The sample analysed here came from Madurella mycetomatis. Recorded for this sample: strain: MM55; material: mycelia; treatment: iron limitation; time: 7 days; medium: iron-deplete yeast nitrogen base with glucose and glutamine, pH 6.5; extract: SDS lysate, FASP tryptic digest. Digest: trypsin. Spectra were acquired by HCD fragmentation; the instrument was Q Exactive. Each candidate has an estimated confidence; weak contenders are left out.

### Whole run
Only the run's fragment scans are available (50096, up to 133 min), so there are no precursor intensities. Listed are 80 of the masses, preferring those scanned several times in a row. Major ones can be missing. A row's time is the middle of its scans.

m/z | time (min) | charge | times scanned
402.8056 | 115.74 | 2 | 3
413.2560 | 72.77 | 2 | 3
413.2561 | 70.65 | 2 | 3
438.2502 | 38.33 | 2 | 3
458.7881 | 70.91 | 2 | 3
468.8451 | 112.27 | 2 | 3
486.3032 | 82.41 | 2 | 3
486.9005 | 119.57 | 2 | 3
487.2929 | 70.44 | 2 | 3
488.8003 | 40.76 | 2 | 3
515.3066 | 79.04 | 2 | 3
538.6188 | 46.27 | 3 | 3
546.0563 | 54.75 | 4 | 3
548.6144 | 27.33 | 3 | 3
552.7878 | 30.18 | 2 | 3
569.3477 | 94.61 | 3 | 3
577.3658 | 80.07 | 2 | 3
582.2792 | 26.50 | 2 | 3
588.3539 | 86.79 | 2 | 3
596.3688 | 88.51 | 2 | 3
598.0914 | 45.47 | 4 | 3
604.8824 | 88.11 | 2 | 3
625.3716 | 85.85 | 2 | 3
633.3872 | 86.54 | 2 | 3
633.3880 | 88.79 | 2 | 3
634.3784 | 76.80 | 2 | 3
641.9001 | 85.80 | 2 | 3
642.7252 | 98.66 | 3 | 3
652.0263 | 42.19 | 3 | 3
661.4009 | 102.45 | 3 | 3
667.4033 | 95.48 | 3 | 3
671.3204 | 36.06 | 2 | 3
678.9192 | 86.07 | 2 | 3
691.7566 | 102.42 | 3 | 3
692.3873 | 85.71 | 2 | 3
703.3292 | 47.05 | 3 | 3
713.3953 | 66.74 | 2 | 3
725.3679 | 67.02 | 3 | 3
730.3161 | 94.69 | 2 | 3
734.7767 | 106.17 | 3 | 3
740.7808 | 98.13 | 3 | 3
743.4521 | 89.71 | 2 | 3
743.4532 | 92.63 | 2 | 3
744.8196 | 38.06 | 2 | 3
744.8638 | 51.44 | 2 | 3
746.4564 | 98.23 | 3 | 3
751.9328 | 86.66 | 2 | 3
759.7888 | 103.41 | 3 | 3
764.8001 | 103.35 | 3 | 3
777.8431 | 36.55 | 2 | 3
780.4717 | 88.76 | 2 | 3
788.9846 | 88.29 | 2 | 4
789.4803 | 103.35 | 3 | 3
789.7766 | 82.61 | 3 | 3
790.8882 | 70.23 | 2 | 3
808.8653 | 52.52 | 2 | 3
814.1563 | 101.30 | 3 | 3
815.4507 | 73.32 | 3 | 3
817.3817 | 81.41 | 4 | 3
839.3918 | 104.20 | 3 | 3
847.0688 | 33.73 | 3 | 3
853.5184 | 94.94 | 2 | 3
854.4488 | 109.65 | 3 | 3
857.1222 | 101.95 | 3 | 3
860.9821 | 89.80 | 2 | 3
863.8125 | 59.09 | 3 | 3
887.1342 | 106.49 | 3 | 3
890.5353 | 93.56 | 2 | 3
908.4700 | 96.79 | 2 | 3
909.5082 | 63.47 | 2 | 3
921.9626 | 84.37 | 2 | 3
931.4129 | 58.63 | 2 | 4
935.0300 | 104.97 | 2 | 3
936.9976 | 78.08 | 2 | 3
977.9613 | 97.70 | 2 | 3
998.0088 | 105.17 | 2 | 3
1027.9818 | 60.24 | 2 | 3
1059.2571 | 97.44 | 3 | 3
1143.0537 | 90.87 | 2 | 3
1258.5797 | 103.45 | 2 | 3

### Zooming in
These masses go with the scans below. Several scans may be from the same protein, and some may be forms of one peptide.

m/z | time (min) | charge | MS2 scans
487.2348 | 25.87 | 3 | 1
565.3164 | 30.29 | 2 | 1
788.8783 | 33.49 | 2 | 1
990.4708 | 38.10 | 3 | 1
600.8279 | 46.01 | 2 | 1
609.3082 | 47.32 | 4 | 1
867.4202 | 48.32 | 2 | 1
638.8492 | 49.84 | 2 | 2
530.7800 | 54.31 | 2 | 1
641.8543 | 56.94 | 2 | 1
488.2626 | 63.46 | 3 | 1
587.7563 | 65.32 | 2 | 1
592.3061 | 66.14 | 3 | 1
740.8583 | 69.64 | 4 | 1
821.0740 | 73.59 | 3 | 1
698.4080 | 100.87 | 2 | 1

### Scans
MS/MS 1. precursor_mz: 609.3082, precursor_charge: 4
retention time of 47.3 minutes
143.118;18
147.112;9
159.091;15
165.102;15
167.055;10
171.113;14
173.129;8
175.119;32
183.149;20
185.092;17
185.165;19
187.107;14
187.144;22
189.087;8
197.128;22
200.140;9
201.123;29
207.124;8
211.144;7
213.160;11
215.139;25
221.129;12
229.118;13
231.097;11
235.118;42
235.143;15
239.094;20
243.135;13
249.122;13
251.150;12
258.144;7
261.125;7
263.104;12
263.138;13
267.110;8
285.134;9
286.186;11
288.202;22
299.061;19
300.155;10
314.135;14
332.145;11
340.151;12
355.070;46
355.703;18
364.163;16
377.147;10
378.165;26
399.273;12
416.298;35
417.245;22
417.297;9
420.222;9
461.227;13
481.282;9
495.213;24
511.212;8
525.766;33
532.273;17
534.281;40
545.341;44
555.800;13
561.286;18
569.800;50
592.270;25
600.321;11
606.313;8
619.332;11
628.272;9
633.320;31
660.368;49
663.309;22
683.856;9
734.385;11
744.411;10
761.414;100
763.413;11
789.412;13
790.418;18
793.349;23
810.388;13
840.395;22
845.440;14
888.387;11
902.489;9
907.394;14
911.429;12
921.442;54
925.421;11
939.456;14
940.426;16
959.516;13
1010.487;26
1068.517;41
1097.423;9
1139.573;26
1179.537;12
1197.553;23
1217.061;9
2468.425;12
Sequence: KVTFPHELDAVEFC(cam)TDELRK [0.99]
Fragment assignments: 147.11 (y1+), 200.14 (y3-NH3++), 211.14 (b2-NH3+), 286.19 (y2-NH3+), 300.16 (internal LDA), 355.70 (b6++), 364.16 (internal PHE), 399.27 (y3-NH3+), 416.30 (y3+), 420.22 (b7++), 461.23 (y7++), 525.77 (b9-NH3++), 534.28 (b9++), 545.34 (y4+), 561.29 (b10-NH3++), 569.80 (b10++), 592.27 (internal PHELD), 619.33 (b11++), 660.37 (y5+), 663.31 (internal PHELDA), 683.86 (b12++), 761.41 (y6+), 921.44 (y7+), 1068.52 (y8+), 1179.54 (y9-H2O+), 1197.55 (y9+)

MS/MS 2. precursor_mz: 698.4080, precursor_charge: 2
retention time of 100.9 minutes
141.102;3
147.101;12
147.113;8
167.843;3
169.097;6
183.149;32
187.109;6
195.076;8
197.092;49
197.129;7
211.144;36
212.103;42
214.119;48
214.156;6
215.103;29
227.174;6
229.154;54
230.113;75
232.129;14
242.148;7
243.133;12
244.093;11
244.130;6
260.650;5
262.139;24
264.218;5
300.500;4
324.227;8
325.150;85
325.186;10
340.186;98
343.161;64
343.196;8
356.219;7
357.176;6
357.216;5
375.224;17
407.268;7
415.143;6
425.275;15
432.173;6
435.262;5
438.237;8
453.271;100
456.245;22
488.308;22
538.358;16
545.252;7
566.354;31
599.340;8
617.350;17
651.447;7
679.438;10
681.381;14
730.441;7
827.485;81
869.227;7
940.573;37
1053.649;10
Sequence: (ac)-ATQLLPLELIDK [0.99]
Fragment assignments: 147.11 (y1+), 187.11 (a2+), 197.09 (b2-H2O+), 215.10 (b2+), 244.13 (y2-H2O+), 262.14 (y2+), 324.23 (internal LLP), 325.15 (b3-H2O+), 325.19 (internal TQL-H2O), 340.19 (internal PLE), 343.16 (b3+), 343.20 (internal TQL), 356.22 (internal LEL), 357.22 (y3-H2O+), 375.22 (y3+), 438.24 (b4-H2O+), 453.27 (internal LPLE), 456.25 (b4+), 488.31 (y4+), 566.35 (internal PLELI), 599.34 (y5-H2O+), 617.35 (y5+), 681.38 (internal PLELID), 730.44 (y6+), 827.49 (y7+), 940.57 (y8+), 1053.65 (y9+)

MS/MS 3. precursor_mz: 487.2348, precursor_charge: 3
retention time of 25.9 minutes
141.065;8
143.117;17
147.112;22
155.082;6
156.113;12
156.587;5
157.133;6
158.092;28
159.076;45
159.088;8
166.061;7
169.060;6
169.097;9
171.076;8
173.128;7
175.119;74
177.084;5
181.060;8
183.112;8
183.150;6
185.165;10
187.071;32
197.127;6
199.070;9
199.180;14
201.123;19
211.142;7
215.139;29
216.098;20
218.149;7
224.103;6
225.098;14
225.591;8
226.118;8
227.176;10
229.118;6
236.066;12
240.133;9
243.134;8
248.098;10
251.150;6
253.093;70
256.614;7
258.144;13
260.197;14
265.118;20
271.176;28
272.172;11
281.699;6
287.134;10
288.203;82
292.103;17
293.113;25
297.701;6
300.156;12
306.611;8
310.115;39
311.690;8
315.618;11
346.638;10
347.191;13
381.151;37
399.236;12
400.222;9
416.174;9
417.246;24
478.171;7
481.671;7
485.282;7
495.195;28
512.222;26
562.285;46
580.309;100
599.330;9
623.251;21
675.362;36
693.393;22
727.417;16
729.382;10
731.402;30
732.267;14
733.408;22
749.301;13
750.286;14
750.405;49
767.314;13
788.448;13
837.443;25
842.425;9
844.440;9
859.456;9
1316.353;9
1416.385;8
Sequence: DHGANQSGIYELR [0.99]
Fragment assignments: 158.09 (y1-NH3+), 175.12 (y1+), 215.14 (internal EL-CO), 216.10 (internal QS), 225.10 (a2+), 240.13 (internal SGI-H2O), 243.13 (internal EL), 248.10 (b5++), 253.09 (b2+), 258.14 (internal SGI), 265.12 (internal YE-CO), 271.18 (y2-NH3+), 288.20 (y2+), 292.10 (b3-H2O+), 293.11 (internal YE), 310.12 (b3+), 346.64 (b7-H2O++), 381.15 (b4+), 399.24 (y3-H2O+), 400.22 (y3-NH3+), 417.25 (y3+), 478.17 (b5-NH3+), 495.20 (b5+), 580.31 (y4+), 623.25 (b6+), 693.39 (y5+), 749.30 (b8-H2O+), 750.29 (b8-NH3+), 837.44 (y7+)

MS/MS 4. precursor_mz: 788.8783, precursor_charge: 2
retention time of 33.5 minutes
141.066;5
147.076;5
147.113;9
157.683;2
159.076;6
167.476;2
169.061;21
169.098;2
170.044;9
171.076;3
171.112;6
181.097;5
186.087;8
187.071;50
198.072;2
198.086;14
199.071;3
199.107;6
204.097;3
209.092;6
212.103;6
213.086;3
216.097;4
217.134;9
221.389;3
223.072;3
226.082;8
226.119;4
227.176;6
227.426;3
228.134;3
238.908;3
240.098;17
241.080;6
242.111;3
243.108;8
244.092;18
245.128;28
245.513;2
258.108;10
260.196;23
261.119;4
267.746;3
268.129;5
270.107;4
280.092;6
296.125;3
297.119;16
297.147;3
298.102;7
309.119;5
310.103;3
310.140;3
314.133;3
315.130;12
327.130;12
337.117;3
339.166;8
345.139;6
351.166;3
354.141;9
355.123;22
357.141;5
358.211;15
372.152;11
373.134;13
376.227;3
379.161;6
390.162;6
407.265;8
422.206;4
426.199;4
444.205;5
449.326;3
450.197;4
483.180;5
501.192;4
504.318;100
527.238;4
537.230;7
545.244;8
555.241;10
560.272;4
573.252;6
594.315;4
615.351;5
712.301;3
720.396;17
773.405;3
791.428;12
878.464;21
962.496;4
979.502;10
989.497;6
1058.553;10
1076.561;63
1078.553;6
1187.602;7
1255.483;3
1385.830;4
Sequence: EGGEQPTSASEPFLK [0.99]
Fragment assignments: 147.11 (y1+), 159.08 (a2+), 169.06 (b2-H2O+), 171.11 (internal PT-CO), 181.10 (internal PT-H2O), 187.07 (b2+), 199.11 (internal PT), 216.10 (a3+), 217.13 (internal PF-CO), 226.08 (b3-H2O+), 226.12 (internal QP), 240.10 (internal EQ-H2O), 244.09 (b3+), 245.13 (internal PF), 258.11 (internal EQ), 260.20 (y2+), 296.13 (internal SEP-H2O), 297.12 (internal GEQ-H2O), 314.13 (internal SEP), 315.13 (internal GEQ), 345.14 (a4+), 355.12 (b4-H2O+), 358.21 (internal PFL), 372.15 (internal GGEQ), 373.13 (b4+), 407.27 (y3+), 444.21 (internal PTSAS), 483.18 (b5-H2O+), 501.19 (b5+), 504.32 (y4+), 573.25 (internal PTSASE), 615.35 (y5-H2O+), 720.40 (y6+), 791.43 (y7+), 878.46 (y8+), 979.50 (y9+), 1058.55 (y10-H2O+), 1076.56 (y10+), 1187.60 (y11-NH3+)

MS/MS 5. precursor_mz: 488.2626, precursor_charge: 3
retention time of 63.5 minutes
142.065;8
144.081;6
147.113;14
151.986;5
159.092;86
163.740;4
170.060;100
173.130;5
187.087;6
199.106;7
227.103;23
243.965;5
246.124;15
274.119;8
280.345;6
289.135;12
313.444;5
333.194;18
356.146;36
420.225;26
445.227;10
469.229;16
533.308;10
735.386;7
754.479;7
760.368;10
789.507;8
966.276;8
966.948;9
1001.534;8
Sequence: WFKPEELISWK [0.99]
Fragment assignments: 147.11 (y1+), 159.09 (imm. W), 333.19 (y2+), 356.15 (internal PEE), 420.23 (y3+), 445.23 (b3-NH3+), 469.23 (internal PEEL), 533.31 (y4+), 1001.53 (y8+)

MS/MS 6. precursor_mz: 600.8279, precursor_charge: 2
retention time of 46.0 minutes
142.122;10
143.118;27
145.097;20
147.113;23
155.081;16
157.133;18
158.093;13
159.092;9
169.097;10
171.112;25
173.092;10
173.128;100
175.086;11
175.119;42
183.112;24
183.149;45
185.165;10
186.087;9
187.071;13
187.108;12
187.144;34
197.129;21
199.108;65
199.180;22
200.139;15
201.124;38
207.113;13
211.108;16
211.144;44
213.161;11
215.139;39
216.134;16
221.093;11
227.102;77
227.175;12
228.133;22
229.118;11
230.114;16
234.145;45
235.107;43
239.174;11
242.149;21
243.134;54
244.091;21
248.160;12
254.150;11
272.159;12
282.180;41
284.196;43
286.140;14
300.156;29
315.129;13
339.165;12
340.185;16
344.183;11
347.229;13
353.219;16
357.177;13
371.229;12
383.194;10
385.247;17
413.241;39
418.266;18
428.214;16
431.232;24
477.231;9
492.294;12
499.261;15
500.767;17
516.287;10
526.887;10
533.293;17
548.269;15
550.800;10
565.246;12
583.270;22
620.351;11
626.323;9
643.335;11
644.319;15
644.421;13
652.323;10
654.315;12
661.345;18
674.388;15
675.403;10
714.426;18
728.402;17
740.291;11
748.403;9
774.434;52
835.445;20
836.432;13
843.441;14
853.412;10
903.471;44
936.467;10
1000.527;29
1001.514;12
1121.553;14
Sequence: SIPELQDALSK [0.99]
Fragment assignments: 147.11 (y1+), 173.13 (a2+), 183.11 (b2-H2O+), 201.12 (b2+), 216.13 (y2-H2O+), 234.15 (y2+), 254.15 (internal ALS-H2O), 272.16 (internal ALS), 300.16 (internal DAL), 315.13 (internal QDA), 340.19 (internal IPE), 347.23 (y3+), 357.18 (internal LQD), 418.27 (y4+), 428.21 (internal LQDA), 500.77 (y9++), 533.29 (y5+), 583.27 (internal PELQD), 643.34 (y6-H2O+), 644.32 (y6-NH3+), 661.35 (y6+), 774.43 (y7+), 903.47 (y8+), 1000.53 (y9+)

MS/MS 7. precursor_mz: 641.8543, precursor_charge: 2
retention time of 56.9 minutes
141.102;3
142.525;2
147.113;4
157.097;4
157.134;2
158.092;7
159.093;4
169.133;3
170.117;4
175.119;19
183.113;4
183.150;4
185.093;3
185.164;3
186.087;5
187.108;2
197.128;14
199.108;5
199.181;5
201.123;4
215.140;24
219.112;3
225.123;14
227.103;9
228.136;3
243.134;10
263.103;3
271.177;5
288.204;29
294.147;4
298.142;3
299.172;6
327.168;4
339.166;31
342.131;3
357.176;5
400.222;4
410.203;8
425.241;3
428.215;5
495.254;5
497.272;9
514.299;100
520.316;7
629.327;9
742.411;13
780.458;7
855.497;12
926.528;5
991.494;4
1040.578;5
Sequence: ELNALIDPELR [0.99]
Fragment assignments: 158.09 (y1-NH3+), 175.12 (y1+), 186.09 (internal NA), 199.11 (internal PE-CO), 215.14 (a2+), 225.12 (b2-H2O+), 227.10 (internal PE), 228.14 (internal LN), 243.13 (b2+), 271.18 (y2-NH3+), 288.20 (y2+), 299.17 (internal LNA), 339.17 (b3-H2O+), 342.13 (internal DPE), 357.18 (b3+), 400.22 (y3-NH3+), 410.20 (b4-H2O+), 428.22 (b4+), 497.27 (y4-NH3+), 514.30 (y4+), 629.33 (y5+), 742.41 (y6+), 855.50 (y7+), 926.53 (y8+), 1040.58 (y9+)

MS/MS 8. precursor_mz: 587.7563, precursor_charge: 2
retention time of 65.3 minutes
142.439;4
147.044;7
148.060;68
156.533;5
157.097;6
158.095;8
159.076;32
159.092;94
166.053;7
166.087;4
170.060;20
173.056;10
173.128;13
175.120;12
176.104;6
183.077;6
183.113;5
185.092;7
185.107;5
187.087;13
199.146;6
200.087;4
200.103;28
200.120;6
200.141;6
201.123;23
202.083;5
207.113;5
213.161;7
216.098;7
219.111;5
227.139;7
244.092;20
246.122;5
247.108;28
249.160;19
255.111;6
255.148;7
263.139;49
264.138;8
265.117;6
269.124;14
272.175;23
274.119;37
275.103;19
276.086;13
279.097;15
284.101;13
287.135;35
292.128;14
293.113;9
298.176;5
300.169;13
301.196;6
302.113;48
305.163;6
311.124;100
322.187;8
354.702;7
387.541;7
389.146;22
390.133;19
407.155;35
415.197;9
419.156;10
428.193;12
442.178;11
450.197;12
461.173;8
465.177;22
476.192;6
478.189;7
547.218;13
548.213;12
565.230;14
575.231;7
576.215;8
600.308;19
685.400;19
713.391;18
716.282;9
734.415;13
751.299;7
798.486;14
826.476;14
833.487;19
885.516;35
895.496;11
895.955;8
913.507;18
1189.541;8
Sequence: SAQYDWIYE [0.99]
Fragment assignments: 148.06 (y1+), 159.08 (b2+), 159.09 (imm. W), 269.12 (b3-H2O+), 287.14 (b3+), 293.11 (y2-H2O+), 311.12 (y2+), 407.16 (internal QYD), 415.20 (internal DWI), 450.20 (b4+), 465.18 (internal YDW), 478.19 (internal AQYD), 547.22 (b5-H2O+), 565.23 (b5+), 751.30 (b6+)

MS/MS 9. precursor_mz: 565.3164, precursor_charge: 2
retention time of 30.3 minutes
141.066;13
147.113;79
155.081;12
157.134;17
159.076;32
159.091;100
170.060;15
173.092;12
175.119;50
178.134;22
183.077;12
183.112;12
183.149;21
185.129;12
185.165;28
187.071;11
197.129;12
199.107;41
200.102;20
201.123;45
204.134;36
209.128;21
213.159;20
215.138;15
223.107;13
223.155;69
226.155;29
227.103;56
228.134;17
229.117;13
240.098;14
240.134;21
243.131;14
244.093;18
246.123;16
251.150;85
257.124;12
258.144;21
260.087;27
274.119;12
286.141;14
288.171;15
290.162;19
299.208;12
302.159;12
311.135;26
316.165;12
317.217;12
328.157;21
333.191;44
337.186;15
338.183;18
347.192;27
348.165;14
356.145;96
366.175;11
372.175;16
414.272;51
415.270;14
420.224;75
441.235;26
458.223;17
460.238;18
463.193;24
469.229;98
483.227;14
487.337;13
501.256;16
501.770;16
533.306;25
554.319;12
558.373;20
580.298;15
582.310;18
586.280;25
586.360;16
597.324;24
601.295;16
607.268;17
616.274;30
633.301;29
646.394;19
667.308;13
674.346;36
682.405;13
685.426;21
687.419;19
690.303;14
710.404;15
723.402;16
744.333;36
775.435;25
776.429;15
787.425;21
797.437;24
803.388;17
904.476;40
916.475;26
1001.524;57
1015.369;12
Relative to scan 5, this peptide measures about 333.15 Da lighter. Shared peaks include scan 5's y1+, y2+, y3+, y4+ and y8+.
Sequence: KPEELISWK [0.99]
Fragment assignments: 147.11 (y1+), 159.09 (imm. W), 209.13 (b2-NH3+), 226.16 (b2+), 290.16 (b5-H2O++), 316.17 (y2-NH3+), 333.19 (y2+), 337.19 (b3-H2O+), 347.19 (b6-NH3++), 356.15 (internal PEE), 372.18 (internal EEL), 420.22 (y3+), 469.23 (internal PEEL), 533.31 (y4+), 580.30 (b5-NH3+), 582.31 (internal PEELI), 597.32 (b5+), 646.39 (y5+), 710.40 (b6+), 775.44 (y6+), 797.44 (b7+), 904.48 (y7+), 1001.52 (y8+)

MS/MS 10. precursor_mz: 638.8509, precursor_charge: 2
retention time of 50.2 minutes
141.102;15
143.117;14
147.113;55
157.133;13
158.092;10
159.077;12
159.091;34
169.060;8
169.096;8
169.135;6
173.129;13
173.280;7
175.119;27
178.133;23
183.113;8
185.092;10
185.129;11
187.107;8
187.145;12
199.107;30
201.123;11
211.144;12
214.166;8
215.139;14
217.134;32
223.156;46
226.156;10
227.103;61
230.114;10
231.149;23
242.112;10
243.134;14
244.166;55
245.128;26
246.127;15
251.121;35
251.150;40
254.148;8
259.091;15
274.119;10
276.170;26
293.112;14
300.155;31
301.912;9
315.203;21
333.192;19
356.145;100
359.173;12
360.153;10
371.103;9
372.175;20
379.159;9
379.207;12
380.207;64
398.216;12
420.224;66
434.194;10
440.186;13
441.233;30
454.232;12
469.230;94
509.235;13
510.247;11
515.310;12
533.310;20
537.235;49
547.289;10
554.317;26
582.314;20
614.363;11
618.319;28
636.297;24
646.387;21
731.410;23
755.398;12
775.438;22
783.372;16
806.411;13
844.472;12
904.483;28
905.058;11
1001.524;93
Compared with scan 9, this peptide measures about 147.07 Da heavier. Recurring here: scan 9's y1+, y2+, y3+, y4+, y5+, y6+, y7+ and y8+.
Sequence: FKPEELISWK [0.99]
Fragment assignments: 147.11 (y1+), 159.09 (imm. W), 276.17 (b2+), 333.19 (y2+), 356.15 (internal PEE), 372.18 (internal EEL), 420.22 (y3+), 469.23 (internal PEEL), 533.31 (y4+), 582.31 (internal PEELI), 646.39 (y5+), 775.44 (y6+), 904.48 (y7+), 1001.52 (y8+)

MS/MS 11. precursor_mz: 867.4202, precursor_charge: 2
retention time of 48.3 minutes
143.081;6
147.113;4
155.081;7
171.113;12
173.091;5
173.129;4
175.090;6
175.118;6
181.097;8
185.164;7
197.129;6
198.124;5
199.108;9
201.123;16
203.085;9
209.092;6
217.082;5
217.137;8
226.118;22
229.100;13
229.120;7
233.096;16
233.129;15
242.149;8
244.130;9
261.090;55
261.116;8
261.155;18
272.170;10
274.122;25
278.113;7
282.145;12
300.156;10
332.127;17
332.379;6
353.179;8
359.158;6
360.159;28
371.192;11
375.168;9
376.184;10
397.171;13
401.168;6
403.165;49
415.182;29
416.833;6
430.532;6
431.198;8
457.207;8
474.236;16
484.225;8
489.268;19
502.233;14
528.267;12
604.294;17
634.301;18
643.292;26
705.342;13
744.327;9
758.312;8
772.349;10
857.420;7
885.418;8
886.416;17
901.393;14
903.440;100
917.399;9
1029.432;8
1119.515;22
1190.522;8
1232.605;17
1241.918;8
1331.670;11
Sequence: AAMEVITDPTTDLDNK [0.99]
Fragment assignments: 143.08 (b2+), 147.11 (y1+), 244.13 (y2-NH3+), 261.16 (y2+), 274.12 (b3+), 282.15 (internal PTT-H2O), 300.16 (internal PTT), 332.13 (internal AME), 359.16 (y3-NH3+), 360.16 (internal MEV), 375.17 (a4+), 376.18 (y3+), 403.17 (b4+), 415.18 (internal TDPT), 431.20 (internal AMEV), 474.24 (a5+), 484.23 (b5-H2O+), 489.27 (y4+), 502.23 (b5+), 528.27 (internal PTTDL), 604.29 (y5+), 643.29 (internal PTTDLD), 705.34 (y6+), 886.42 (y8-NH3+), 903.44 (y8+), 1119.52 (y10+), 1232.61 (y11+), 1331.67 (y12+)

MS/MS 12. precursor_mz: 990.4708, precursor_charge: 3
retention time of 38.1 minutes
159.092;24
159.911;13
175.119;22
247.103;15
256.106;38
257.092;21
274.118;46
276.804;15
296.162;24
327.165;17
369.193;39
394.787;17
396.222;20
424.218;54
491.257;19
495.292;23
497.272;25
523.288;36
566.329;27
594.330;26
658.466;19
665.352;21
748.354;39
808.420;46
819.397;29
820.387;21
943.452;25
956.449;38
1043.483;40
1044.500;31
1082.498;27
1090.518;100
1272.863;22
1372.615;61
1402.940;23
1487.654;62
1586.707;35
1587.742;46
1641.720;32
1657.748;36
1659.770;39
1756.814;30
Sequence: WSIENSAPPTGAVAVDNNTSHAQEQSTR picked at isotope +2 [0.90]
Fragment assignments: 159.09 (imm. W), 175.12 (y1+), 256.11 (b2-H2O+), 274.12 (b2+), 296.16 (internal PPT), 327.17 (internal PTGA), 369.19 (b3-H2O+), 424.22 (internal PPTGA), 491.26 (y4+), 497.27 (internal PTGAVA), 523.29 (internal PPTGAV), 748.35 (y6+), 819.40 (y7+), 956.45 (y8+), 1043.48 (y9+), 1090.52 (y21++), 1372.62 (y12+), 1487.65 (y13+), 1586.71 (y14+), 1657.75 (y15+), 1756.81 (y16+)

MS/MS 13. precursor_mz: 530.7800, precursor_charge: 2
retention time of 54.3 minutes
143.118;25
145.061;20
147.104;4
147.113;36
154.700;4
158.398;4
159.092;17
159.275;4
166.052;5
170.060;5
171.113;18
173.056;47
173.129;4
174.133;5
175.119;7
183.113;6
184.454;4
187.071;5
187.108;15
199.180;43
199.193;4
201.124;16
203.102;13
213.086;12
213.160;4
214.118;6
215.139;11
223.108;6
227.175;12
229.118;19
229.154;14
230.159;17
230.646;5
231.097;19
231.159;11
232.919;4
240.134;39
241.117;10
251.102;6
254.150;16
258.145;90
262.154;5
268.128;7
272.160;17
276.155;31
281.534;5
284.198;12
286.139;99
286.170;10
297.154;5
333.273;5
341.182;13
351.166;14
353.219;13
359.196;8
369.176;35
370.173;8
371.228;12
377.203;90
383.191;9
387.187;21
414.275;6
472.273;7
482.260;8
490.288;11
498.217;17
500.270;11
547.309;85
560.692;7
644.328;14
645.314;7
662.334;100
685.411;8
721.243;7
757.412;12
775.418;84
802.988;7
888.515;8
Sequence: DGLLDGLTEK [0.99]
Fragment assignments: 143.12 (internal GL-CO), 145.06 (a2+), 147.11 (y1+), 171.11 (internal GL), 173.06 (b2+), 199.18 (internal LL-CO), 201.12 (internal LD-CO), 203.10 (internal TE-CO), 213.09 (internal TE-H2O), 215.14 (internal LT), 227.18 (internal LL), 229.12 (internal LD), 231.10 (internal TE), 254.15 (internal GLT-H2O), 258.15 (a3+), 268.13 (b3-H2O+), 272.16 (internal GLT), 276.16 (y2+), 284.20 (internal GLL), 286.14 (b3+), 359.20 (y3-H2O+), 377.20 (y3+), 387.19 (internal DGLT), 472.27 (y4-H2O+), 490.29 (y4+), 547.31 (y5+), 644.33 (y6-H2O+), 645.31 (y6-NH3+), 662.33 (y6+), 757.41 (y7-H2O+), 775.42 (y7+), 888.52 (y8+)

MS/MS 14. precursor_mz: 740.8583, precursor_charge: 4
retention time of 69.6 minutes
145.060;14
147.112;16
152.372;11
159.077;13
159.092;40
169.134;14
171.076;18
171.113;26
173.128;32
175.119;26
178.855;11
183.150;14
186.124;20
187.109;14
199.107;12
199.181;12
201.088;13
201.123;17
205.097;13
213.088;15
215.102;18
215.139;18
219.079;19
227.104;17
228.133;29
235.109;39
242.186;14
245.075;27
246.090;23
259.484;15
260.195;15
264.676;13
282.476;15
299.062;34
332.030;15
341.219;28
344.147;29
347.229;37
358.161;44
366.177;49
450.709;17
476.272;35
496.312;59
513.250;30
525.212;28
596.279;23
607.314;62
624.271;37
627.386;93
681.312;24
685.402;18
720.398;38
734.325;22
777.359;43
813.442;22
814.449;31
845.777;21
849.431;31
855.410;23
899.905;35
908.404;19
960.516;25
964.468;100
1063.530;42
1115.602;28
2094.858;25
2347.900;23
Sequence: SGQDHVKGDKVDATDMNVVDEIMESLK [0.99]
Fragment assignments: 145.06 (b2+), 147.11 (y1+), 242.19 (y2-H2O+), 260.20 (y2+), 344.15 (internal VDE), 347.23 (y3+), 358.16 (internal DEI), 476.27 (y4+), 525.21 (b5+), 596.28 (a6+), 607.31 (y5+), 624.27 (b6+), 720.40 (y6+), 777.36 (b15++), 849.43 (y7+), 899.91 (b17++), 964.47 (y8+), 1063.53 (y9+)

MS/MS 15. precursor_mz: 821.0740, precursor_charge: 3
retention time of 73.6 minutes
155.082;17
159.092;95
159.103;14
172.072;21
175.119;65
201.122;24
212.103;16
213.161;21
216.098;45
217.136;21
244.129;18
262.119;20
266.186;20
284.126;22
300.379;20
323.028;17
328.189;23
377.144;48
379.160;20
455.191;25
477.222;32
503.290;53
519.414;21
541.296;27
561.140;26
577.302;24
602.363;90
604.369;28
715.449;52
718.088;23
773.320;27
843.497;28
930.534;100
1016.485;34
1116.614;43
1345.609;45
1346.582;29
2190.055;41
Sequence: KGPGYAQQDAEEAWSQIVSQLR [0.90]
Fragment assignments: 155.08 (internal GP), 159.09 (imm. W), 175.12 (y1+), 212.10 (internal GPG), 213.16 (internal IV), 216.10 (internal SQ), 503.29 (y4+), 602.36 (y5+), 715.45 (y6+), 843.50 (y7+), 930.53 (y8+), 1016.49 (b10+), 1116.61 (y9+), 1345.61 (b13+)

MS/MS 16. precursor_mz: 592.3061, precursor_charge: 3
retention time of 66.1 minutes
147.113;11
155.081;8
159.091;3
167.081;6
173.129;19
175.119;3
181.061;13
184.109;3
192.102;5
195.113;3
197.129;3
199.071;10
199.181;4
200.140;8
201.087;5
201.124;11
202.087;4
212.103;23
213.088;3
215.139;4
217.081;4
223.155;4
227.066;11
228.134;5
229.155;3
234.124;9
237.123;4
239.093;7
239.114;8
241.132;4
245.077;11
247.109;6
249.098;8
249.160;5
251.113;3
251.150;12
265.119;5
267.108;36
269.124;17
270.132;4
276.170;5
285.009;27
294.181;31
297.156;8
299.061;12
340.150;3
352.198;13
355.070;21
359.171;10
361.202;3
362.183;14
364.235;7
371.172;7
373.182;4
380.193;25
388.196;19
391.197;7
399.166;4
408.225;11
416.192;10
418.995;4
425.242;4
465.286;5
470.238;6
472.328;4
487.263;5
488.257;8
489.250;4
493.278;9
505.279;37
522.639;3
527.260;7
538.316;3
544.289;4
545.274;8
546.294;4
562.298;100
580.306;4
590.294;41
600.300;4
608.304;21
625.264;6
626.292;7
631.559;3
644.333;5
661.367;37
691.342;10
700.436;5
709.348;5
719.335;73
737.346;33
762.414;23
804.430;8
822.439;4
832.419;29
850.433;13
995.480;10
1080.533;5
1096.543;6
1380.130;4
Sequence: unidentified

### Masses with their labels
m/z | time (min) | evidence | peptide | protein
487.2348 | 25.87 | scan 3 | DHGANQSGIYELR | Ubiquitin carboxyl-terminal hydrolase (A0A175W0G6)
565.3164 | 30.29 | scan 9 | KPEELISWK | Nucleoside diphosphate kinase (A0A175VZ89)
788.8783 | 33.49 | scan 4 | EGGEQPTSASEPFLK | Ubiquitin carboxyl-terminal hydrolase (A0A175W0G6)
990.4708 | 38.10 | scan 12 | WSIENSAPPTGAVAVDNNTSHAQEQSTR picked at isotope +2 | Nucleotide exchange factor Fes1 domain-containing protein (A0A175W1Z0)
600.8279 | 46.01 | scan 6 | SIPELQDALSK | Ubiquitin carboxyl-terminal hydrolase (A0A175W0G6)
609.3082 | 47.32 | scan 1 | KVTFPHELDAVEFC(cam)TDELRK | Ubiquitin carboxyl-terminal hydrolase (A0A175W0G6)
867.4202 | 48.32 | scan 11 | AAMEVITDPTTDLDNK | Nucleotide exchange factor Fes1 domain-containing protein (A0A175W1Z0)
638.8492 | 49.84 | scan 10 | FKPEELISWK | Nucleoside diphosphate kinase (A0A175VZ89)
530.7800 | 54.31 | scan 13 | DGLLDGLTEK | Ubiquitin carboxyl-terminal hydrolase (A0A175W0G6)
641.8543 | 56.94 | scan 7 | ELNALIDPELR | Ubiquitin carboxyl-terminal hydrolase (A0A175W0G6)
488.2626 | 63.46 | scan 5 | WFKPEELISWK | Nucleoside diphosphate kinase (A0A175VZ89)
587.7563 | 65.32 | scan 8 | SAQYDWIYE | Nucleoside diphosphate kinase (A0A175VZ89)
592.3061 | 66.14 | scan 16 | not assigned | -
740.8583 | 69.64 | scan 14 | SGQDHVKGDKVDATDMNVVDEIMESLK | Nucleotide exchange factor Fes1 domain-containing protein (A0A175W1Z0)
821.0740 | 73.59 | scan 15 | KGPGYAQQDAEEAWSQIVSQLR | Ubiquitin carboxyl-terminal hydrolase (A0A175W0G6)
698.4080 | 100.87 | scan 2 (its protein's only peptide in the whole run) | (ac)-ATQLLPLELIDK | LSM5 (rests on one peptide)

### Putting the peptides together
- Scans 1, 3, 4, 6, 7, 13 and 15: 7 peptides of Ubiquitin carboxyl-terminal hydrolase (MMYC01_206387, A0A175W0G6). These scans cover residues 129-139, 193-214, 255-269, 283-292, 341-360, 445-455 and 457-469 of its 554 residues.
- Scans 5, 8, 9 and 10: 4 peptides of Nucleoside diphosphate kinase (MMYC01_204891, A0A175VZ89). These scans cover residues 133-152 of its 152 residues.
- Scans 11, 12 and 14: 3 peptides of Nucleotide exchange factor Fes1 domain-containing protein (MMYC01_205365, A0A175W1Z0). These scans cover residues 11-38, 60-75 and 188-214 of its 223 residues.